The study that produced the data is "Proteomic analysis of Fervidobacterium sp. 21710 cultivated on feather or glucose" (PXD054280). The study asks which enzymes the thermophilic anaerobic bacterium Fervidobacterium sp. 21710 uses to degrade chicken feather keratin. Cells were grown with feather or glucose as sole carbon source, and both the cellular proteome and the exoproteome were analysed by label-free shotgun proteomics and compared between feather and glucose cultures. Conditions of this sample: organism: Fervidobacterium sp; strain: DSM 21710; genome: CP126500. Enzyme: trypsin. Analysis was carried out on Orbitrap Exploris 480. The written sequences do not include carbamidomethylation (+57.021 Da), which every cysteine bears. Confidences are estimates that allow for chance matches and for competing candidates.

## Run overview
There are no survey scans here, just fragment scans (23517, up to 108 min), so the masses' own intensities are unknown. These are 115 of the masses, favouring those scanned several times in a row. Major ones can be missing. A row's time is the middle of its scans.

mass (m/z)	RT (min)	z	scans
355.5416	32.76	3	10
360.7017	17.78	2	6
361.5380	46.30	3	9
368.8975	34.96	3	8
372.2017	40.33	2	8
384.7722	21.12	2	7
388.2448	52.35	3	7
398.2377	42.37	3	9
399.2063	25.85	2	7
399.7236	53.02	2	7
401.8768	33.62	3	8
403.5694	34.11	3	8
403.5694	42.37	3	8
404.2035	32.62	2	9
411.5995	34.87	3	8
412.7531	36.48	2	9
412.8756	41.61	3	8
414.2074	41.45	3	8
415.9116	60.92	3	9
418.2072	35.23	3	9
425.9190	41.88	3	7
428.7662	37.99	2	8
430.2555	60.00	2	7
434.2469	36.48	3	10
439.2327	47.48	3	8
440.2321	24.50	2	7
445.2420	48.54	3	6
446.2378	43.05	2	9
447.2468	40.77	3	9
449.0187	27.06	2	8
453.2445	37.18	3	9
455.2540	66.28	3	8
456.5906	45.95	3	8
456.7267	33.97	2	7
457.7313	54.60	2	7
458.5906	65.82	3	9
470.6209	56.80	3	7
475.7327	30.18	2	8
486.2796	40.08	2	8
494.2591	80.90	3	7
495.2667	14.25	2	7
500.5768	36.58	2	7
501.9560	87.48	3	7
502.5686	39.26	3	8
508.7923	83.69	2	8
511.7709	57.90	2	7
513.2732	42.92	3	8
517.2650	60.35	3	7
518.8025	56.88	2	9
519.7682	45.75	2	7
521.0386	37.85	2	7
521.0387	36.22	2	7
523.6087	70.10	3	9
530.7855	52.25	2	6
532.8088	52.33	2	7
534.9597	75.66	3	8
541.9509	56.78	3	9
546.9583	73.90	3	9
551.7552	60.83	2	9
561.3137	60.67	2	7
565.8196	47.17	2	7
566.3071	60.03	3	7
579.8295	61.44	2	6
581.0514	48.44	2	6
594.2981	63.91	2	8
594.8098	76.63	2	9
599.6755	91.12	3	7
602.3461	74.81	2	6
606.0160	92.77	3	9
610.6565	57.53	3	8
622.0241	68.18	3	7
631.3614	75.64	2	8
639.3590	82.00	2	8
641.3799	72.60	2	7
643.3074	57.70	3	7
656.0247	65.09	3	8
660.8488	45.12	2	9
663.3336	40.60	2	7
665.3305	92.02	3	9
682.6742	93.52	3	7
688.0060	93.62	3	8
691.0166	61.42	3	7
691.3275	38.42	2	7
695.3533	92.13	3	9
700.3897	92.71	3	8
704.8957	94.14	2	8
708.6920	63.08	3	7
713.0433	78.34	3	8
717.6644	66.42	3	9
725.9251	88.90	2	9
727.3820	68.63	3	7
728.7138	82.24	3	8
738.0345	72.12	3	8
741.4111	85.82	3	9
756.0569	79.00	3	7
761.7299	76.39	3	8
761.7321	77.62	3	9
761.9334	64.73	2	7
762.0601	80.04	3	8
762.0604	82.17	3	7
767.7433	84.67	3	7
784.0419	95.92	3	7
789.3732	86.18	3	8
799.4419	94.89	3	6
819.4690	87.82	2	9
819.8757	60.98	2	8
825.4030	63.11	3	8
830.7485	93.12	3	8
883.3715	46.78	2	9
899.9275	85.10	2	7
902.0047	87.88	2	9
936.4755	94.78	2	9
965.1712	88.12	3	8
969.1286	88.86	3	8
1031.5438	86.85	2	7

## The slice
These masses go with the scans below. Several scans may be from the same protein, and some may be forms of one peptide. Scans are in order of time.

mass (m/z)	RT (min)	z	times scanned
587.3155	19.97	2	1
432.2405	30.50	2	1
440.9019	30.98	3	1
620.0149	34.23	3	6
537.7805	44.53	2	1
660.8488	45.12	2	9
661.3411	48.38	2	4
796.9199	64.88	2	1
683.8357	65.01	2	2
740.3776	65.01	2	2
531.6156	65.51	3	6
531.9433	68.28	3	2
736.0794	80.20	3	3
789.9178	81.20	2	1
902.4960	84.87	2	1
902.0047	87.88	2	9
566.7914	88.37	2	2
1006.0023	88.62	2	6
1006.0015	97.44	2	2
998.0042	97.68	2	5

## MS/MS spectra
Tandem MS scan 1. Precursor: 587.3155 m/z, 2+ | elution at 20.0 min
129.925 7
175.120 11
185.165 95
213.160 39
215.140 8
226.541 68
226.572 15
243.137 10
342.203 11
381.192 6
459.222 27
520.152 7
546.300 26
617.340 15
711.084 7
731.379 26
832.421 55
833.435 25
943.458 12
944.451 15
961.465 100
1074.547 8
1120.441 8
Suggested sequence: VIETNAGNTVR [confident]
Protein: ABC transporter substrate-binding protein (ENL60_01750, A0A7V4KD55, Fervidobacterium pennivorans)
Matched peaks:
y1+	175.120
y5+	546.300
y6+	617.340
y7+	731.379
y8+	832.421
y9+	961.465
y10+	1074.547
b2+	213.160
b3+	342.203
y9-H2O+	943.458
y9-NH3+	944.451
a2+	185.165

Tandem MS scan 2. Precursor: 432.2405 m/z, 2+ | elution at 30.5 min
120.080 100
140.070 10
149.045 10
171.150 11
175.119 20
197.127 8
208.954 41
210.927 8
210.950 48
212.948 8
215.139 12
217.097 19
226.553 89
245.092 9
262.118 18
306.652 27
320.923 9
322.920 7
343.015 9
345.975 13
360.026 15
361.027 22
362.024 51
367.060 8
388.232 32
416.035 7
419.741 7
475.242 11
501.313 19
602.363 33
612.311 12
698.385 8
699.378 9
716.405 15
Suggested sequence: FNTLVNR [confident]
Protein: ABC transporter substrate-binding protein (ENL60_01750, A0A7V4KD55, Fervidobacterium pennivorans)
Matched peaks:
y1+	175.119
y3+	388.232
y4+	501.313
y5+	602.363
y6+	716.405
b2+	262.118
y6-NH3+	699.378
b2-NH3+	245.092
imm(F)	120.080

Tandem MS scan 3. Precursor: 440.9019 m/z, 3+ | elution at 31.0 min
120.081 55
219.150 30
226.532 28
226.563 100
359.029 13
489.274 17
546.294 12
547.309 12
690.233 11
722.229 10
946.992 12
Suggested sequence: FVIETNAGNTVR [tentative]
Protein: ABC transporter substrate-binding protein (ENL60_01750, A0A7V4KD55, Fervidobacterium pennivorans), if the peptide is right
Matched peaks:
y5+	546.294
b4+	489.274
a2+	219.150
imm(F)	120.081

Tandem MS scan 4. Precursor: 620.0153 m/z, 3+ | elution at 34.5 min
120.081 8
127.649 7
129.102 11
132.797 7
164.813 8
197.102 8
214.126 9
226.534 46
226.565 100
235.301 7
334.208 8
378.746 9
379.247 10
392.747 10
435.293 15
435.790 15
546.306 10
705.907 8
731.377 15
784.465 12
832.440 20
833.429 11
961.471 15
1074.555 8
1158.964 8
Relative to scan 1, this peptide measures about 684.41 Da heavier. The peaks in common include that scan's y5+, y7+, y8+, y9+ and y10+.
Suggested sequence: GRPVKFVIETNAGNTVR [fairly confident]
Protein: ABC transporter substrate-binding protein (ENL60_01750, A0A7V4KD55, Fervidobacterium pennivorans)
Matched peaks:
y5+	546.306
y7+	731.377
y8+	832.440
y9+	961.471
y10+	1074.555
b2+	214.126
b7++	392.747
b2-NH3+	197.102
b6-H2O++	334.208
imm(F)	120.081

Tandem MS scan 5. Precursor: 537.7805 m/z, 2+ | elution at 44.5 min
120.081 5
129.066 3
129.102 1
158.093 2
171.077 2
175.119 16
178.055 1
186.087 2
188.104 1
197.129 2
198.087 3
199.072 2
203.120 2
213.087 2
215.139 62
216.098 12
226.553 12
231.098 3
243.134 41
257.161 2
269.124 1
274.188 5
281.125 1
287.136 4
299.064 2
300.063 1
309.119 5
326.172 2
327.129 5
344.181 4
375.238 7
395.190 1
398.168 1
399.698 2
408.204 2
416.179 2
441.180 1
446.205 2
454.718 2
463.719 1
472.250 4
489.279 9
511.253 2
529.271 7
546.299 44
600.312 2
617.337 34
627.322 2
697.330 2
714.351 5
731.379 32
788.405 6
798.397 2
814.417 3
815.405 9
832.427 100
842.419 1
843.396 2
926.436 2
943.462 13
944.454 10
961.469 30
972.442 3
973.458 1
Against scan 1, the neutral mass is about 99.07 Da lighter. The peaks in common include that scan's y1+, y5+, y6+, y7+, y8+ and y9+. Shifted by that mass: scan 1's b3+ to 243.134 (b2+ here).
Suggested sequence: IETNAGNTVR [confident]
Protein: ABC transporter substrate-binding protein (ENL60_01750, A0A7V4KD55, Fervidobacterium pennivorans)
Matched peaks:
y1+	175.119
y2+	274.188
y3+	375.238
y4+	489.279
y5+	546.299
y6+	617.337
y7+	731.379
y8+	832.427
y9+	961.469
b2+	243.134
b3+	344.181
y1-NH3+	158.093
y2-NH3+	257.161
y4-NH3+	472.250
y6-NH3+	600.312
y7-NH3+	714.351
y8-H2O+	814.417
y8-NH3+	815.405
y8-NH3++	408.204
y9-H2O+	943.462
b3-H2O+	326.172
b5-H2O+	511.253
a2+	215.139
int(AG)	129.066
int(NA)	186.087
int(TN-CO)	188.104
int(TN-H2O)	198.087
int(ET-H2O)	213.087
int(TN)	216.098
int(ET)	231.098
int(TNA-H2O)	269.124
int(TNA)	287.136
int(ETNA)	416.179

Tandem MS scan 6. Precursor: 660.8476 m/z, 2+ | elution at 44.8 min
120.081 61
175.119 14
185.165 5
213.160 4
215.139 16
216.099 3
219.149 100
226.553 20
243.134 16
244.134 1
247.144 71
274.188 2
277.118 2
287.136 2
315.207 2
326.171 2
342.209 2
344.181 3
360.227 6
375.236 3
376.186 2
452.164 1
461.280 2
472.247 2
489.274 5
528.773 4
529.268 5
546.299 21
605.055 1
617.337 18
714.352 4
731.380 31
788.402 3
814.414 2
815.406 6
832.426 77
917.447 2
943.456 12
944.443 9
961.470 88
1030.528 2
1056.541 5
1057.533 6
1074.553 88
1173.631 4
Against scan 1, the neutral mass is about 147.06 Da heavier. Recurring here: that scan's y1+, y5+, y6+, y7+, y9+ and y10+. Moved by the same mass: scan 1's b2+ to 360.227 (b3+ here), b3+ to 489.274 (b4+ here).
Suggested sequence: FVIETNAGNTVR [confident]
Protein: ABC transporter substrate-binding protein (ENL60_01750, A0A7V4KD55, Fervidobacterium pennivorans)
Matched peaks:
y1+	175.119
y2+	274.188
y3+	375.236
y5+	546.299
y6+	617.337
y7+	731.380
y9+	961.470
y10+	1074.553
y11+	1173.631
b2+	247.144
b3+	360.227
b4+	489.274
b8+	832.426
y4-NH3+	472.247
y5-NH3+	529.268
y7-NH3+	714.352
y9-H2O+	943.456
y9-NH3+	944.443
y10-H2O+	1056.541
y10-NH3+	1057.533
y10-H2O++	528.773
b8-H2O+	814.414
a2+	219.149
a4+	461.280
int(VI-CO)	185.165
int(VI)	213.160
int(IE-CO)	215.139
int(TN)	216.099
int(IE)	243.134
int(TNA)	287.136
int(IET-H2O)	326.171
int(IET)	344.181
imm(F)	120.081

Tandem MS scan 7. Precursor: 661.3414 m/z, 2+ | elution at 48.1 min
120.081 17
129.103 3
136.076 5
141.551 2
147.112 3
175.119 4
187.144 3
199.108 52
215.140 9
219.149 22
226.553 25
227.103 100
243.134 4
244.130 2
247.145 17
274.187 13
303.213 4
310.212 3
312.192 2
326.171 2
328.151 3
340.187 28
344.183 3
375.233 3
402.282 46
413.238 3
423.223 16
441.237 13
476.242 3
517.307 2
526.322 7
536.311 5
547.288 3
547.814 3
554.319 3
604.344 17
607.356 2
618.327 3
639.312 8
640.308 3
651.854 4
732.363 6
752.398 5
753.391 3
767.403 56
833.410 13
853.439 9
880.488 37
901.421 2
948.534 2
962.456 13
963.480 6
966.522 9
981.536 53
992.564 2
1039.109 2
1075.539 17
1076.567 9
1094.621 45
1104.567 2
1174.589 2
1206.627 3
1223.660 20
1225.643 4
Relative to scan 6, this peptide measures about 0.99 Da heavier. The peaks in common include that scan's b2+, y1+, y2+ and y3+. Shifted by that mass: scan 6's y5+ to 547.288, y6+ to 618.327, y7+ to 732.363, y9+ to 962.456, y10+ to 1075.539.
Suggested sequence: FVIETNAGN[+0.9840]TVR [fairly confident]
Protein: ABC transporter substrate-binding protein (ENL60_01750, A0A7V4KD55, Fervidobacterium pennivorans)
Matched peaks:
y1+	175.119
y2+	274.187
y3+	375.233
y5+	547.288
y6+	618.327
y7+	732.363
y8+	833.410
y9+	962.456
y10+	1075.539
b2+	247.145
a2+	219.149
imm(F)	120.081

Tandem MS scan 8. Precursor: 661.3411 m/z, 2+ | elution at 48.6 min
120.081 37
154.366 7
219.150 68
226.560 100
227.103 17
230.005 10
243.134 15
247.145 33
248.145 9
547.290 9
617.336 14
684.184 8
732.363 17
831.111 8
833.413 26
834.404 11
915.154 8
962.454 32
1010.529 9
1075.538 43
Same precursor as scan 7. A modification may sit on another residue here, which would move the fragments between the two sites. Shared peaks include scan 7's b2+, y7+, y9+ and y10+.
Suggested sequence: FVIETN[+0.9840]AGNTVR [leaning]; FVIETNAGN[+0.9840]TVR [doubtful]
Protein: ABC transporter substrate-binding protein (ENL60_01750, A0A7V4KD55, Fervidobacterium pennivorans)
Matched peaks (first sequence):
y6+	617.336
y7+	732.363
y9+	962.454
y10+	1075.538
b2+	247.145
a2+	219.150
int(IE)	243.134
imm(F)	120.081

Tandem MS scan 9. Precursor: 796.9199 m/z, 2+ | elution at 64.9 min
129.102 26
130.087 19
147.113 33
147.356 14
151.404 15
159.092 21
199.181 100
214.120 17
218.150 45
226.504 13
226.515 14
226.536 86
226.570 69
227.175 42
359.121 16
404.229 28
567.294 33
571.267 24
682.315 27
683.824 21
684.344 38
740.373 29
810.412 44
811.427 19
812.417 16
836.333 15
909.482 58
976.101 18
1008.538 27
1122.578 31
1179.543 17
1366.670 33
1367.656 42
Suggested sequence: ILDENVVKDYWAK [confident]
Protein: ABC transporter substrate-binding protein (ENL60_01750, A0A7V4KD55, Fervidobacterium pennivorans)
Matched peaks:
y1+	147.113
y2+	218.150
y3+	404.229
y4+	567.294
y5+	682.315
y6+	810.412
y7+	909.482
y8+	1008.538
y9+	1122.578
y11+	1366.670
y11++	683.824
y12++	740.373
b2+	227.175
b6+	684.344
y1-H2O+	129.102
y1-NH3+	130.087
a2+	199.181
int(NV)	214.120
int(DEN)	359.121
imm(W)	159.092

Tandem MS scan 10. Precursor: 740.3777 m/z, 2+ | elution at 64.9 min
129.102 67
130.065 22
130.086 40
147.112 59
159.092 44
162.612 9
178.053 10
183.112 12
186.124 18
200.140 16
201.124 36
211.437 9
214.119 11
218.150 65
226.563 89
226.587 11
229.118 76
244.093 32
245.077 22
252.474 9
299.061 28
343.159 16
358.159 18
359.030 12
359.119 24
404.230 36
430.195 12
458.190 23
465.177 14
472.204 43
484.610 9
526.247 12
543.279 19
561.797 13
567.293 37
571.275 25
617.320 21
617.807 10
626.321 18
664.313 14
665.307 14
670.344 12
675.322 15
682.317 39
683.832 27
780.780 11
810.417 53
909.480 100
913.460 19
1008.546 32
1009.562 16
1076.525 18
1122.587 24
Compared with scan 9, the neutral mass is about 113.08 Da lighter. Shared peaks include that scan's y3+, y4+, y5+, y6+, y7+, y8+, y9+ and y11++.
Suggested sequence: LDENVVKDYWAK [confident]
Protein: ABC transporter substrate-binding protein (ENL60_01750, A0A7V4KD55, Fervidobacterium pennivorans)
Matched peaks:
y1+	147.112
y2+	218.150
y3+	404.230
y4+	567.293
y5+	682.317
y6+	810.417
y7+	909.480
y8+	1008.546
y9+	1122.587
y9++	561.797
y10++	626.321
y11++	683.832
b2+	229.118
b3+	358.159
b4+	472.204
b5+	571.275
b6+	670.344
b8+	913.460
b9+	1076.525
y1-H2O+	129.102
y1-NH3+	130.086
y2-H2O+	200.140
y5-H2O+	664.313
y10-H2O++	617.320
y10-NH3++	617.807
y11-NH3++	675.322
a2+	201.124
a5+	543.279
int(NV-CO)	186.124
int(NV)	214.119
int(EN)	244.093
int(DE)	245.077
int(ENV)	343.159
int(DEN)	359.119
int(DENV)	458.190
int(DYW)	465.177
imm(W)	159.092

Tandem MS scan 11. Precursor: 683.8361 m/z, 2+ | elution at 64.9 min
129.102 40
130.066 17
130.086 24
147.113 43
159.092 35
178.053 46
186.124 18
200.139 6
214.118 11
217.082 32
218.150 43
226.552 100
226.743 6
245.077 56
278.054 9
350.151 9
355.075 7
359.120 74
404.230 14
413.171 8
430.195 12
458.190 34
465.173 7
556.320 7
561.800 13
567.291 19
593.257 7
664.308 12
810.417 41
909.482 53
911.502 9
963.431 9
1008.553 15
Compared with scan 10, this peptide measures about 113.08 Da lighter. The peaks in common include scan 10's y1+, y2+, y3+, y4+, y6+, y7+, y8+ and y9++. Moved by the same mass: that scan's b3+ to 245.077 (b2+ here), b4+ to 359.120 (b3+ here), b5+ to 458.190 (b4+ here), b9+ to 963.431 (b8+ here).
Suggested sequence: DENVVKDYWAK [confident]
Protein: ABC transporter substrate-binding protein (ENL60_01750, A0A7V4KD55, Fervidobacterium pennivorans)
Matched peaks:
y1+	147.113
y2+	218.150
y3+	404.230
y4+	567.291
y6+	810.417
y7+	909.482
y8+	1008.553
y9++	561.800
b2+	245.077
b3+	359.120
b4+	458.190
b8+	963.431
y1-H2O+	129.102
y1-NH3+	130.086
y2-H2O+	200.139
y5-H2O+	664.308
a2+	217.082
a4+	430.195
int(NV-CO)	186.124
int(NV)	214.118
int(YW)	350.151
imm(W)	159.092

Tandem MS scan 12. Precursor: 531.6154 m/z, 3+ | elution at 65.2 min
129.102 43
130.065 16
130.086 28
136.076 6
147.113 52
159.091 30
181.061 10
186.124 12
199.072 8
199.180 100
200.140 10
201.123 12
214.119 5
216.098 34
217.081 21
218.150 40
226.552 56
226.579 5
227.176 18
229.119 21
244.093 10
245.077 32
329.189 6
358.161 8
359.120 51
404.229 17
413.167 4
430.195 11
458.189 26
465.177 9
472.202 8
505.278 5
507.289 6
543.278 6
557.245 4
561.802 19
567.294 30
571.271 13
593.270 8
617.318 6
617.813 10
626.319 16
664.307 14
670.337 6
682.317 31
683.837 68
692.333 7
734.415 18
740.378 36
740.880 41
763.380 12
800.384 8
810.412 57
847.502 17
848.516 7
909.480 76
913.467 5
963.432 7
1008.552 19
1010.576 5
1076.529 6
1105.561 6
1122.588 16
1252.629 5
The same neutral mass as scan 9, at another charge and at about the same time. Recurring here: scan 9's y4+, y5+, y6+, y7+, y8+, y9+, y11++ and y12++.
Suggested sequence: ILDENVVKDYWAK [confident]
Protein: ABC transporter substrate-binding protein (ENL60_01750, A0A7V4KD55, Fervidobacterium pennivorans)
Matched peaks:
y1+	147.113
y2+	218.150
y3+	404.229
y4+	567.294
y5+	682.317
y6+	810.412
y7+	909.480
y8+	1008.552
y9+	1122.588
y9++	561.802
y10++	626.319
y11++	683.837
y12++	740.378
b2+	227.176
y1-H2O+	129.102
y1-NH3+	130.086
y2-H2O+	200.140
y2-NH3+	201.123
y5-H2O+	664.307
y9-NH3+	1105.561
y10-H2O++	617.318
y10-NH3++	617.813
a2+	199.180
int(NV-CO)	186.124
int(NV)	214.119
int(EN-CO)	216.098
int(DE-CO)	217.081
int(LD)	229.119
int(EN)	244.093
int(DE)	245.077
int(LDE)	358.161
int(DEN)	359.120
int(DENV)	458.189
int(DYW)	465.177
int(LDEN)	472.202
int(KDYW)	593.270
imm(Y)	136.076
imm(W)	159.091
y12++ isotope	740.880

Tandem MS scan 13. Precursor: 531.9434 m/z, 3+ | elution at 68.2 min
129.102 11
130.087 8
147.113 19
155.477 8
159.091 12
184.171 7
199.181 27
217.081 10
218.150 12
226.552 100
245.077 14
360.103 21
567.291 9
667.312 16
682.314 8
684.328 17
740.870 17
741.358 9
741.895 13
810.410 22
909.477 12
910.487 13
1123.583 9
Against scan 9, this peptide measures about 0.98 Da heavier. Shared peaks include scan 9's y1+, y2+, y4+, y5+, y6+ and y7+. Shifted by that mass, divided by the ion's charge: that scan's y9+ to 1123.583, y11++ to 684.328, y12++ to 740.870.
Suggested sequence: ILDEN[+0.9840]VVKDYWAK [fairly confident]
Protein: ABC transporter substrate-binding protein (ENL60_01750, A0A7V4KD55, Fervidobacterium pennivorans)
Matched peaks:
y1+	147.113
y2+	218.150
y4+	567.291
y5+	682.314
y6+	810.410
y7+	909.477
y9+	1123.583
y11++	684.328
y12++	740.870
y1-H2O+	129.102
y1-NH3+	130.087
a2+	199.181
int(DE-CO)	217.081
int(DE)	245.077
int(DEN[+0.9840])	360.103
imm(W)	159.091
y7+ isotope	910.487

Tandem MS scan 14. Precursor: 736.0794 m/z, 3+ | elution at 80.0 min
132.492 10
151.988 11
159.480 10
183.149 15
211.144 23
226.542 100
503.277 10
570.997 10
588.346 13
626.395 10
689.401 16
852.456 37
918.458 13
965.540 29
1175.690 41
Suggested sequence: FQKIASENLPLIYTVNSLR [tentative]; FQKLASENLPLIYTVNSLR [tentative]
Protein: ABC transporter substrate-binding protein (ENL60_01750, A0A7V4KD55, Fervidobacterium pennivorans)
Matched peaks (first sequence):
y6+	689.401
y7+	852.456
y8+	965.540
y10+	1175.690
b5+	588.346
b8+	918.458
int(LP-CO)	183.149
int(LP)	211.144

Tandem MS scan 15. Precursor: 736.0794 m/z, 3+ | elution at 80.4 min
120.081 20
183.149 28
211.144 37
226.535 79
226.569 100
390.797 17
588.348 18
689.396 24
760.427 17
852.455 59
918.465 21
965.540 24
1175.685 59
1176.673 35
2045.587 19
Suggested sequence: FQKIASENLPLIYTVNSLR [tentative]; FQKLASENLPLIYTVNSLR [tentative]
Protein: ABC transporter substrate-binding protein (ENL60_01750, A0A7V4KD55, Fervidobacterium pennivorans)
Matched peaks (first sequence):
y6+	689.396
y7+	852.455
y8+	965.540
y10+	1175.685
b5+	588.348
b8+	918.465
int(LP-CO)	183.149
int(LP)	211.144
imm(F)	120.081

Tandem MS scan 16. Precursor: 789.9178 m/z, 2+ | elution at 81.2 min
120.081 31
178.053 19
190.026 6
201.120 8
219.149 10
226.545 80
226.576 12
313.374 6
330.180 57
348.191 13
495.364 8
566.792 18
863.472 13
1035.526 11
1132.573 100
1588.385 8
Suggested sequence: VTFVPGDFNTLVNR [fairly confident]
Protein: ABC transporter substrate-binding protein (ENL60_01750, A0A7V4KD55, Fervidobacterium pennivorans)
Matched peaks:
y7+	863.472
y9+	1035.526
y10+	1132.573
y10++	566.792
b2+	201.120
b3+	348.191
b3-H2O+	330.180
imm(F)	120.081

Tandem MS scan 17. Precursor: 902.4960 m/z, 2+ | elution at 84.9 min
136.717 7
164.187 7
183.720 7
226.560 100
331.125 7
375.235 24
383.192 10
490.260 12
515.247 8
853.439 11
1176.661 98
Suggested sequence: IASENLPLIYTVN[+0.9840]SLR [tentative]; LASENLPLIYTVN[+0.9840]SLR [tentative]
Protein: ABC transporter substrate-binding protein (ENL60_01750, A0A7V4KD55, Fervidobacterium pennivorans)
Matched peaks (first sequence):
y3+	375.235
y4+	490.260
y7+	853.439
y10+	1176.661
b5+	515.247
b4-H2O+	383.192
int(SEN)	331.125

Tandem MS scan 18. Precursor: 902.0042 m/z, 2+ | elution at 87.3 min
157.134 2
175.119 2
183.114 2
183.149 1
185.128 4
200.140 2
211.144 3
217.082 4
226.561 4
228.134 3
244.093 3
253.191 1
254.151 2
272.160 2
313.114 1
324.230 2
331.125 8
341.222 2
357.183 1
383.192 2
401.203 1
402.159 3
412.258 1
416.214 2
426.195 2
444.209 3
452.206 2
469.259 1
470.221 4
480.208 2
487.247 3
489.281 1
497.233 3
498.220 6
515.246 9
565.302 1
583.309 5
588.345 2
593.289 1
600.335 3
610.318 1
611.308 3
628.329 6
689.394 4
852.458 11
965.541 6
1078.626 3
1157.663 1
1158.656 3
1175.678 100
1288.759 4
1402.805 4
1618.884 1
Suggested sequence: IASENLPLIYTVNSLR [tentative]; LASENLPLIYTVNSLR [tentative]
Protein: ABC transporter substrate-binding protein (ENL60_01750, A0A7V4KD55, Fervidobacterium pennivorans)
Matched peaks (first sequence):
y1+	175.119
y4+	489.281
y5+	588.345
y6+	689.394
y7+	852.458
y8+	965.541
y9+	1078.626
y10+	1175.678
y11+	1288.759
y12+	1402.805
y14+	1618.884
b2+	185.128
b3+	272.160
b4+	401.203
b5+	515.246
b6+	628.329
y10-H2O+	1157.663
y10-NH3+	1158.656
b3-H2O+	254.151
b4-H2O+	383.192
b5-H2O+	497.233
b5-NH3+	498.220
b6-H2O+	610.318
b6-NH3+	611.308
a2+	157.134
a5+	487.247
a6+	600.335
int(LP-CO)	183.149
int(NL-CO)	200.140
int(LP)	211.144
int(SE)	217.082
int(NL)	228.134
int(EN)	244.093
int(SEN-H2O)	313.114
int(LPL)	324.230
int(SEN)	331.125
int(ASEN)	402.159
int(SENL)	444.209

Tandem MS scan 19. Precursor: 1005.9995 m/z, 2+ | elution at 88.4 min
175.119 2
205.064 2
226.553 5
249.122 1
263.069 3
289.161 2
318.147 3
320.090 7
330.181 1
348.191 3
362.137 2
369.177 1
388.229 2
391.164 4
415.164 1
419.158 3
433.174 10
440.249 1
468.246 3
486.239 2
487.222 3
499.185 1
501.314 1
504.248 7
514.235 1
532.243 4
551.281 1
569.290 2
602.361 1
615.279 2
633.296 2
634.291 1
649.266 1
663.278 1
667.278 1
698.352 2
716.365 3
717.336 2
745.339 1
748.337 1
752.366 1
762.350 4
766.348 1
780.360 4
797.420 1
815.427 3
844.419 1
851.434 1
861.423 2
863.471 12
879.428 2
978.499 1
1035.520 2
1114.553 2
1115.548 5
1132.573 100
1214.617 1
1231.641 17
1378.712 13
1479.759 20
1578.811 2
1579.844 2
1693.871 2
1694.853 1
Compared with scan 16, the neutral mass is about 432.16 Da heavier. Recurring here: that scan's y7+, y9+ and y10+. Shifted by that mass: that scan's b2+ to 633.296 (b6+ here), b3+ to 780.360 (b7+ here).
Suggested sequence: LGM[+15.9949]DVTFVPGDFNTLVNR [confident]
Protein: ABC transporter substrate-binding protein (ENL60_01750, A0A7V4KD55, Fervidobacterium pennivorans)
Matched peaks:
y1+	175.119
y2+	289.161
y3+	388.229
y4+	501.314
y5+	602.361
y7+	863.471
y8+	978.499
y9+	1035.520
y10+	1132.573
y11+	1231.641
y12+	1378.712
y13+	1479.759
y14+	1578.811
b3+	318.147
b4+	433.174
b5+	532.243
b6+	633.296
b7+	780.360
b8+	879.428
y10-H2O+	1114.553
y10-NH3+	1115.548
y11-NH3+	1214.617
b4-CH4SO+	369.177
b4-H2O+	415.164
b5-CH4SO+	468.246
b5-H2O+	514.235
b6-CH4SO+	569.290
b6-H2O+	615.279
b7-CH4SO+	716.365
b7-H2O+	762.350
b8-CH4SO+	815.427
b8-H2O+	861.423
a5+	504.248
a7+	752.366
a8+	851.434
int(GM[+15.9949])	205.064
int(TF)	249.122
int(M[+15.9949]D)	263.069
int(GM[+15.9949]D)	320.090
int(VTF-H2O)	330.181
int(VTF)	348.191
int(M[+15.9949]DV)	362.137
int(GM[+15.9949]DV)	419.158

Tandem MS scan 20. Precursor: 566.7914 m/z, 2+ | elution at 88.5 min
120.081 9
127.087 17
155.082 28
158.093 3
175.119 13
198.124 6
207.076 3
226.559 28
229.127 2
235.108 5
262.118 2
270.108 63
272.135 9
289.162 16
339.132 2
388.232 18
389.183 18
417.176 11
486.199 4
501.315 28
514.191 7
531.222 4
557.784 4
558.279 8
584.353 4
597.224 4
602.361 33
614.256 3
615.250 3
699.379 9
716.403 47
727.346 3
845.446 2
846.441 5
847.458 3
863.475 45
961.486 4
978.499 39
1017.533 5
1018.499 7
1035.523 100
Compared with scan 2, the neutral mass is about 269.10 Da heavier. Shared peaks include that scan's y1+, y3+, y4+, y5+ and y6+. Shifted by that mass: that scan's b2+ to 531.222 (b5+ here).
Suggested sequence: PGDFNTLVNR [confident]
Protein: ABC transporter substrate-binding protein (ENL60_01750, A0A7V4KD55, Fervidobacterium pennivorans)
Matched peaks:
y1+	175.119
y2+	289.162
y3+	388.232
y4+	501.315
y5+	602.361
y6+	716.403
y7+	863.475
y8+	978.499
y9+	1035.523
b2+	155.082
b3+	270.108
b4+	417.176
b5+	531.222
y1-NH3+	158.093
y2-NH3+	272.135
y5-H2O+	584.353
y6-NH3+	699.379
y7-NH3+	846.441
y9-NH3+	1018.499
b5-NH3+	514.191
b6-H2O+	614.256
b7-H2O+	727.346
a2+	127.087
a4+	389.183
precursor-H2O++	557.784
precursor-NH3++	558.279
int(FN)	262.118
imm(F)	120.081

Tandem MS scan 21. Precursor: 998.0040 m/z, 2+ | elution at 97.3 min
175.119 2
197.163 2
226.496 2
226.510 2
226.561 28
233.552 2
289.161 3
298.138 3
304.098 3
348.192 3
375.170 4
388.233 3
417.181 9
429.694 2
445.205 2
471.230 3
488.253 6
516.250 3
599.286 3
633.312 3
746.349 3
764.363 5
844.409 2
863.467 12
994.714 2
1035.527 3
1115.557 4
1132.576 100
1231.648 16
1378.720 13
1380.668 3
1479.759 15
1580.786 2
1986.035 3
Compared with scan 19, this peptide measures about 15.99 Da lighter. The peaks in common include scan 19's y2+, y3+, y7+, y9+, y10+, y11+, y12+ and y13+. Shifted by that mass: that scan's b4+ to 417.181, b5+ to 516.250, b7+ to 764.363.
Suggested sequence: LGMDVTFVPGDFNTLVNR [confident]
Protein: ABC transporter substrate-binding protein (ENL60_01750, A0A7V4KD55, Fervidobacterium pennivorans)
Matched peaks:
y1+	175.119
y2+	289.161
y3+	388.233
y7+	863.467
y9+	1035.527
y10+	1132.576
y11+	1231.648
y12+	1378.720
y13+	1479.759
b4+	417.181
b5+	516.250
b7+	764.363
y10-NH3+	1115.557
b6-H2O+	599.286
b7-H2O+	746.349
a5+	488.253
int(GMD)	304.098
int(VTF)	348.192

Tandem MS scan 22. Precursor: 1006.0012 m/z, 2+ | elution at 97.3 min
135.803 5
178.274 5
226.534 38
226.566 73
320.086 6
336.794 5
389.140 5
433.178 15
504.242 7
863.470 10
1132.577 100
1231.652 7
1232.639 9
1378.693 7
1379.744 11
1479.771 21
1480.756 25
The same precursor as scan 19, but 9 min later. The peaks in common include that scan's b4+, y7+, y10+, y11+, y12+ and y13+.
Suggested sequence: LGM[+15.9949]DVTFVPGDFNTLVNR [fairly confident]
Protein: ABC transporter substrate-binding protein (ENL60_01750, A0A7V4KD55, Fervidobacterium pennivorans)
Matched peaks:
y7+	863.470
y10+	1132.577
y11+	1231.652
y12+	1378.693
y13+	1479.771
b4+	433.178

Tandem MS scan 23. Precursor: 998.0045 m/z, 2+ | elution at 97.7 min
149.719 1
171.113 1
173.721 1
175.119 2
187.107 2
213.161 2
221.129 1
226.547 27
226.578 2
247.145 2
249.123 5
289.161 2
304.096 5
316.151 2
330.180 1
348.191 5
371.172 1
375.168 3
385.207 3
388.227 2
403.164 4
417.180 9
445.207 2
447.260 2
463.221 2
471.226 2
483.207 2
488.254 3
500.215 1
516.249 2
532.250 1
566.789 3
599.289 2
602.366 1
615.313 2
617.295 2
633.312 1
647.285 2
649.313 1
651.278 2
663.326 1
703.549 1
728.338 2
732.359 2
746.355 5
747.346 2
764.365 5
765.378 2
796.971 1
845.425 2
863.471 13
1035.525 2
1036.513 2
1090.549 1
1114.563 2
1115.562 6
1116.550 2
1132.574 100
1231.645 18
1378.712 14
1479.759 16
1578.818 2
The same precursor as scan 21 and at about the same time. Recurring here: scan 21's y2+, y3+, y7+, y9+, y10+, y11+, y12+ and y13+.
Suggested sequence: LGMDVTFVPGDFNTLVNR [confident]
Protein: ABC transporter substrate-binding protein (ENL60_01750, A0A7V4KD55, Fervidobacterium pennivorans)
Matched peaks:
y1+	175.119
y2+	289.161
y3+	388.227
y5+	602.366
y7+	863.471
y9+	1035.525
y10+	1132.574
y10++	566.789
y11+	1231.645
y12+	1378.712
y13+	1479.759
y14+	1578.818
b2+	171.113
b4+	417.180
b5+	516.249
b6+	617.295
b7+	764.365
y10-H2O+	1114.563
b6-H2O+	599.289
b7-H2O+	746.355
b8-H2O+	845.425
a5+	488.254
int(LV)	213.161
int(TF-CO)	221.129
int(FV)	247.145
int(TF)	249.123
int(GMD)	304.096
int(DVT)	316.151
int(VTF-H2O)	330.180
int(VTF)	348.191
int(GMDV)	403.164
int(VTFV)	447.260
int(DVTF)	463.221

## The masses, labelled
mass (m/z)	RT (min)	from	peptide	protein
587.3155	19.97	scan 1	VIETNAGNTVR	ABC transporter substrate-binding protein (A0A7V4KD55)
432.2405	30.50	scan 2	FNTLVNR	ABC transporter substrate-binding protein (A0A7V4KD55)
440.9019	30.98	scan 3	FVIETNAGNTVR (uncertain)	ABC transporter substrate-binding protein (A0A7V4KD55), if the peptide is right
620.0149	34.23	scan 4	GRPVKFVIETNAGNTVR	ABC transporter substrate-binding protein (A0A7V4KD55)
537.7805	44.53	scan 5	IETNAGNTVR	ABC transporter substrate-binding protein (A0A7V4KD55)
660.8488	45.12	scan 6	FVIETNAGNTVR	ABC transporter substrate-binding protein (A0A7V4KD55)
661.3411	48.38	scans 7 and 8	FVIETNAGN[+0.9840]TVR	ABC transporter substrate-binding protein (A0A7V4KD55)
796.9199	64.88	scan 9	ILDENVVKDYWAK	ABC transporter substrate-binding protein (A0A7V4KD55)
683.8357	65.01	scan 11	DENVVKDYWAK	ABC transporter substrate-binding protein (A0A7V4KD55)
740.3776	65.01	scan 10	LDENVVKDYWAK	ABC transporter substrate-binding protein (A0A7V4KD55)
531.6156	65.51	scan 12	ILDENVVKDYWAK	ABC transporter substrate-binding protein (A0A7V4KD55)
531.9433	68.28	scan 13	ILDEN[+0.9840]VVKDYWAK	ABC transporter substrate-binding protein (A0A7V4KD55)
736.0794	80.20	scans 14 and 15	FQKIASENLPLIYTVNSLR (I or L uncertain)	ABC transporter substrate-binding protein (A0A7V4KD55)
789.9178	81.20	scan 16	VTFVPGDFNTLVNR	ABC transporter substrate-binding protein (A0A7V4KD55)
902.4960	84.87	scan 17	IASENLPLIYTVN[+0.9840]SLR (I or L uncertain)	ABC transporter substrate-binding protein (A0A7V4KD55)
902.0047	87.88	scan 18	IASENLPLIYTVNSLR (I or L uncertain)	ABC transporter substrate-binding protein (A0A7V4KD55)
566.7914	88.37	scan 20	PGDFNTLVNR	ABC transporter substrate-binding protein (A0A7V4KD55)
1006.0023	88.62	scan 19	LGM[+15.9949]DVTFVPGDFNTLVNR	ABC transporter substrate-binding protein (A0A7V4KD55)
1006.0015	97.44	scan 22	LGM[+15.9949]DVTFVPGDFNTLVNR	ABC transporter substrate-binding protein (A0A7V4KD55)
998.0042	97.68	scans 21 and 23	LGMDVTFVPGDFNTLVNR	ABC transporter substrate-binding protein (A0A7V4KD55)

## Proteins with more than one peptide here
- Scans 1, 2, 4, 5, 6, 7, 8, 9, 10, 11, 12, 13, 14, 15, 16, 17, 18, 19, 20, 21, 22 and 23: 13 peptides of ABC transporter substrate-binding protein (ENL60_01750, A0A7V4KD55, Fervidobacterium pennivorans). These scans cover residues 399-415, 429-446 and 516-547 of its 577 residues. Scan 3 may belong here too.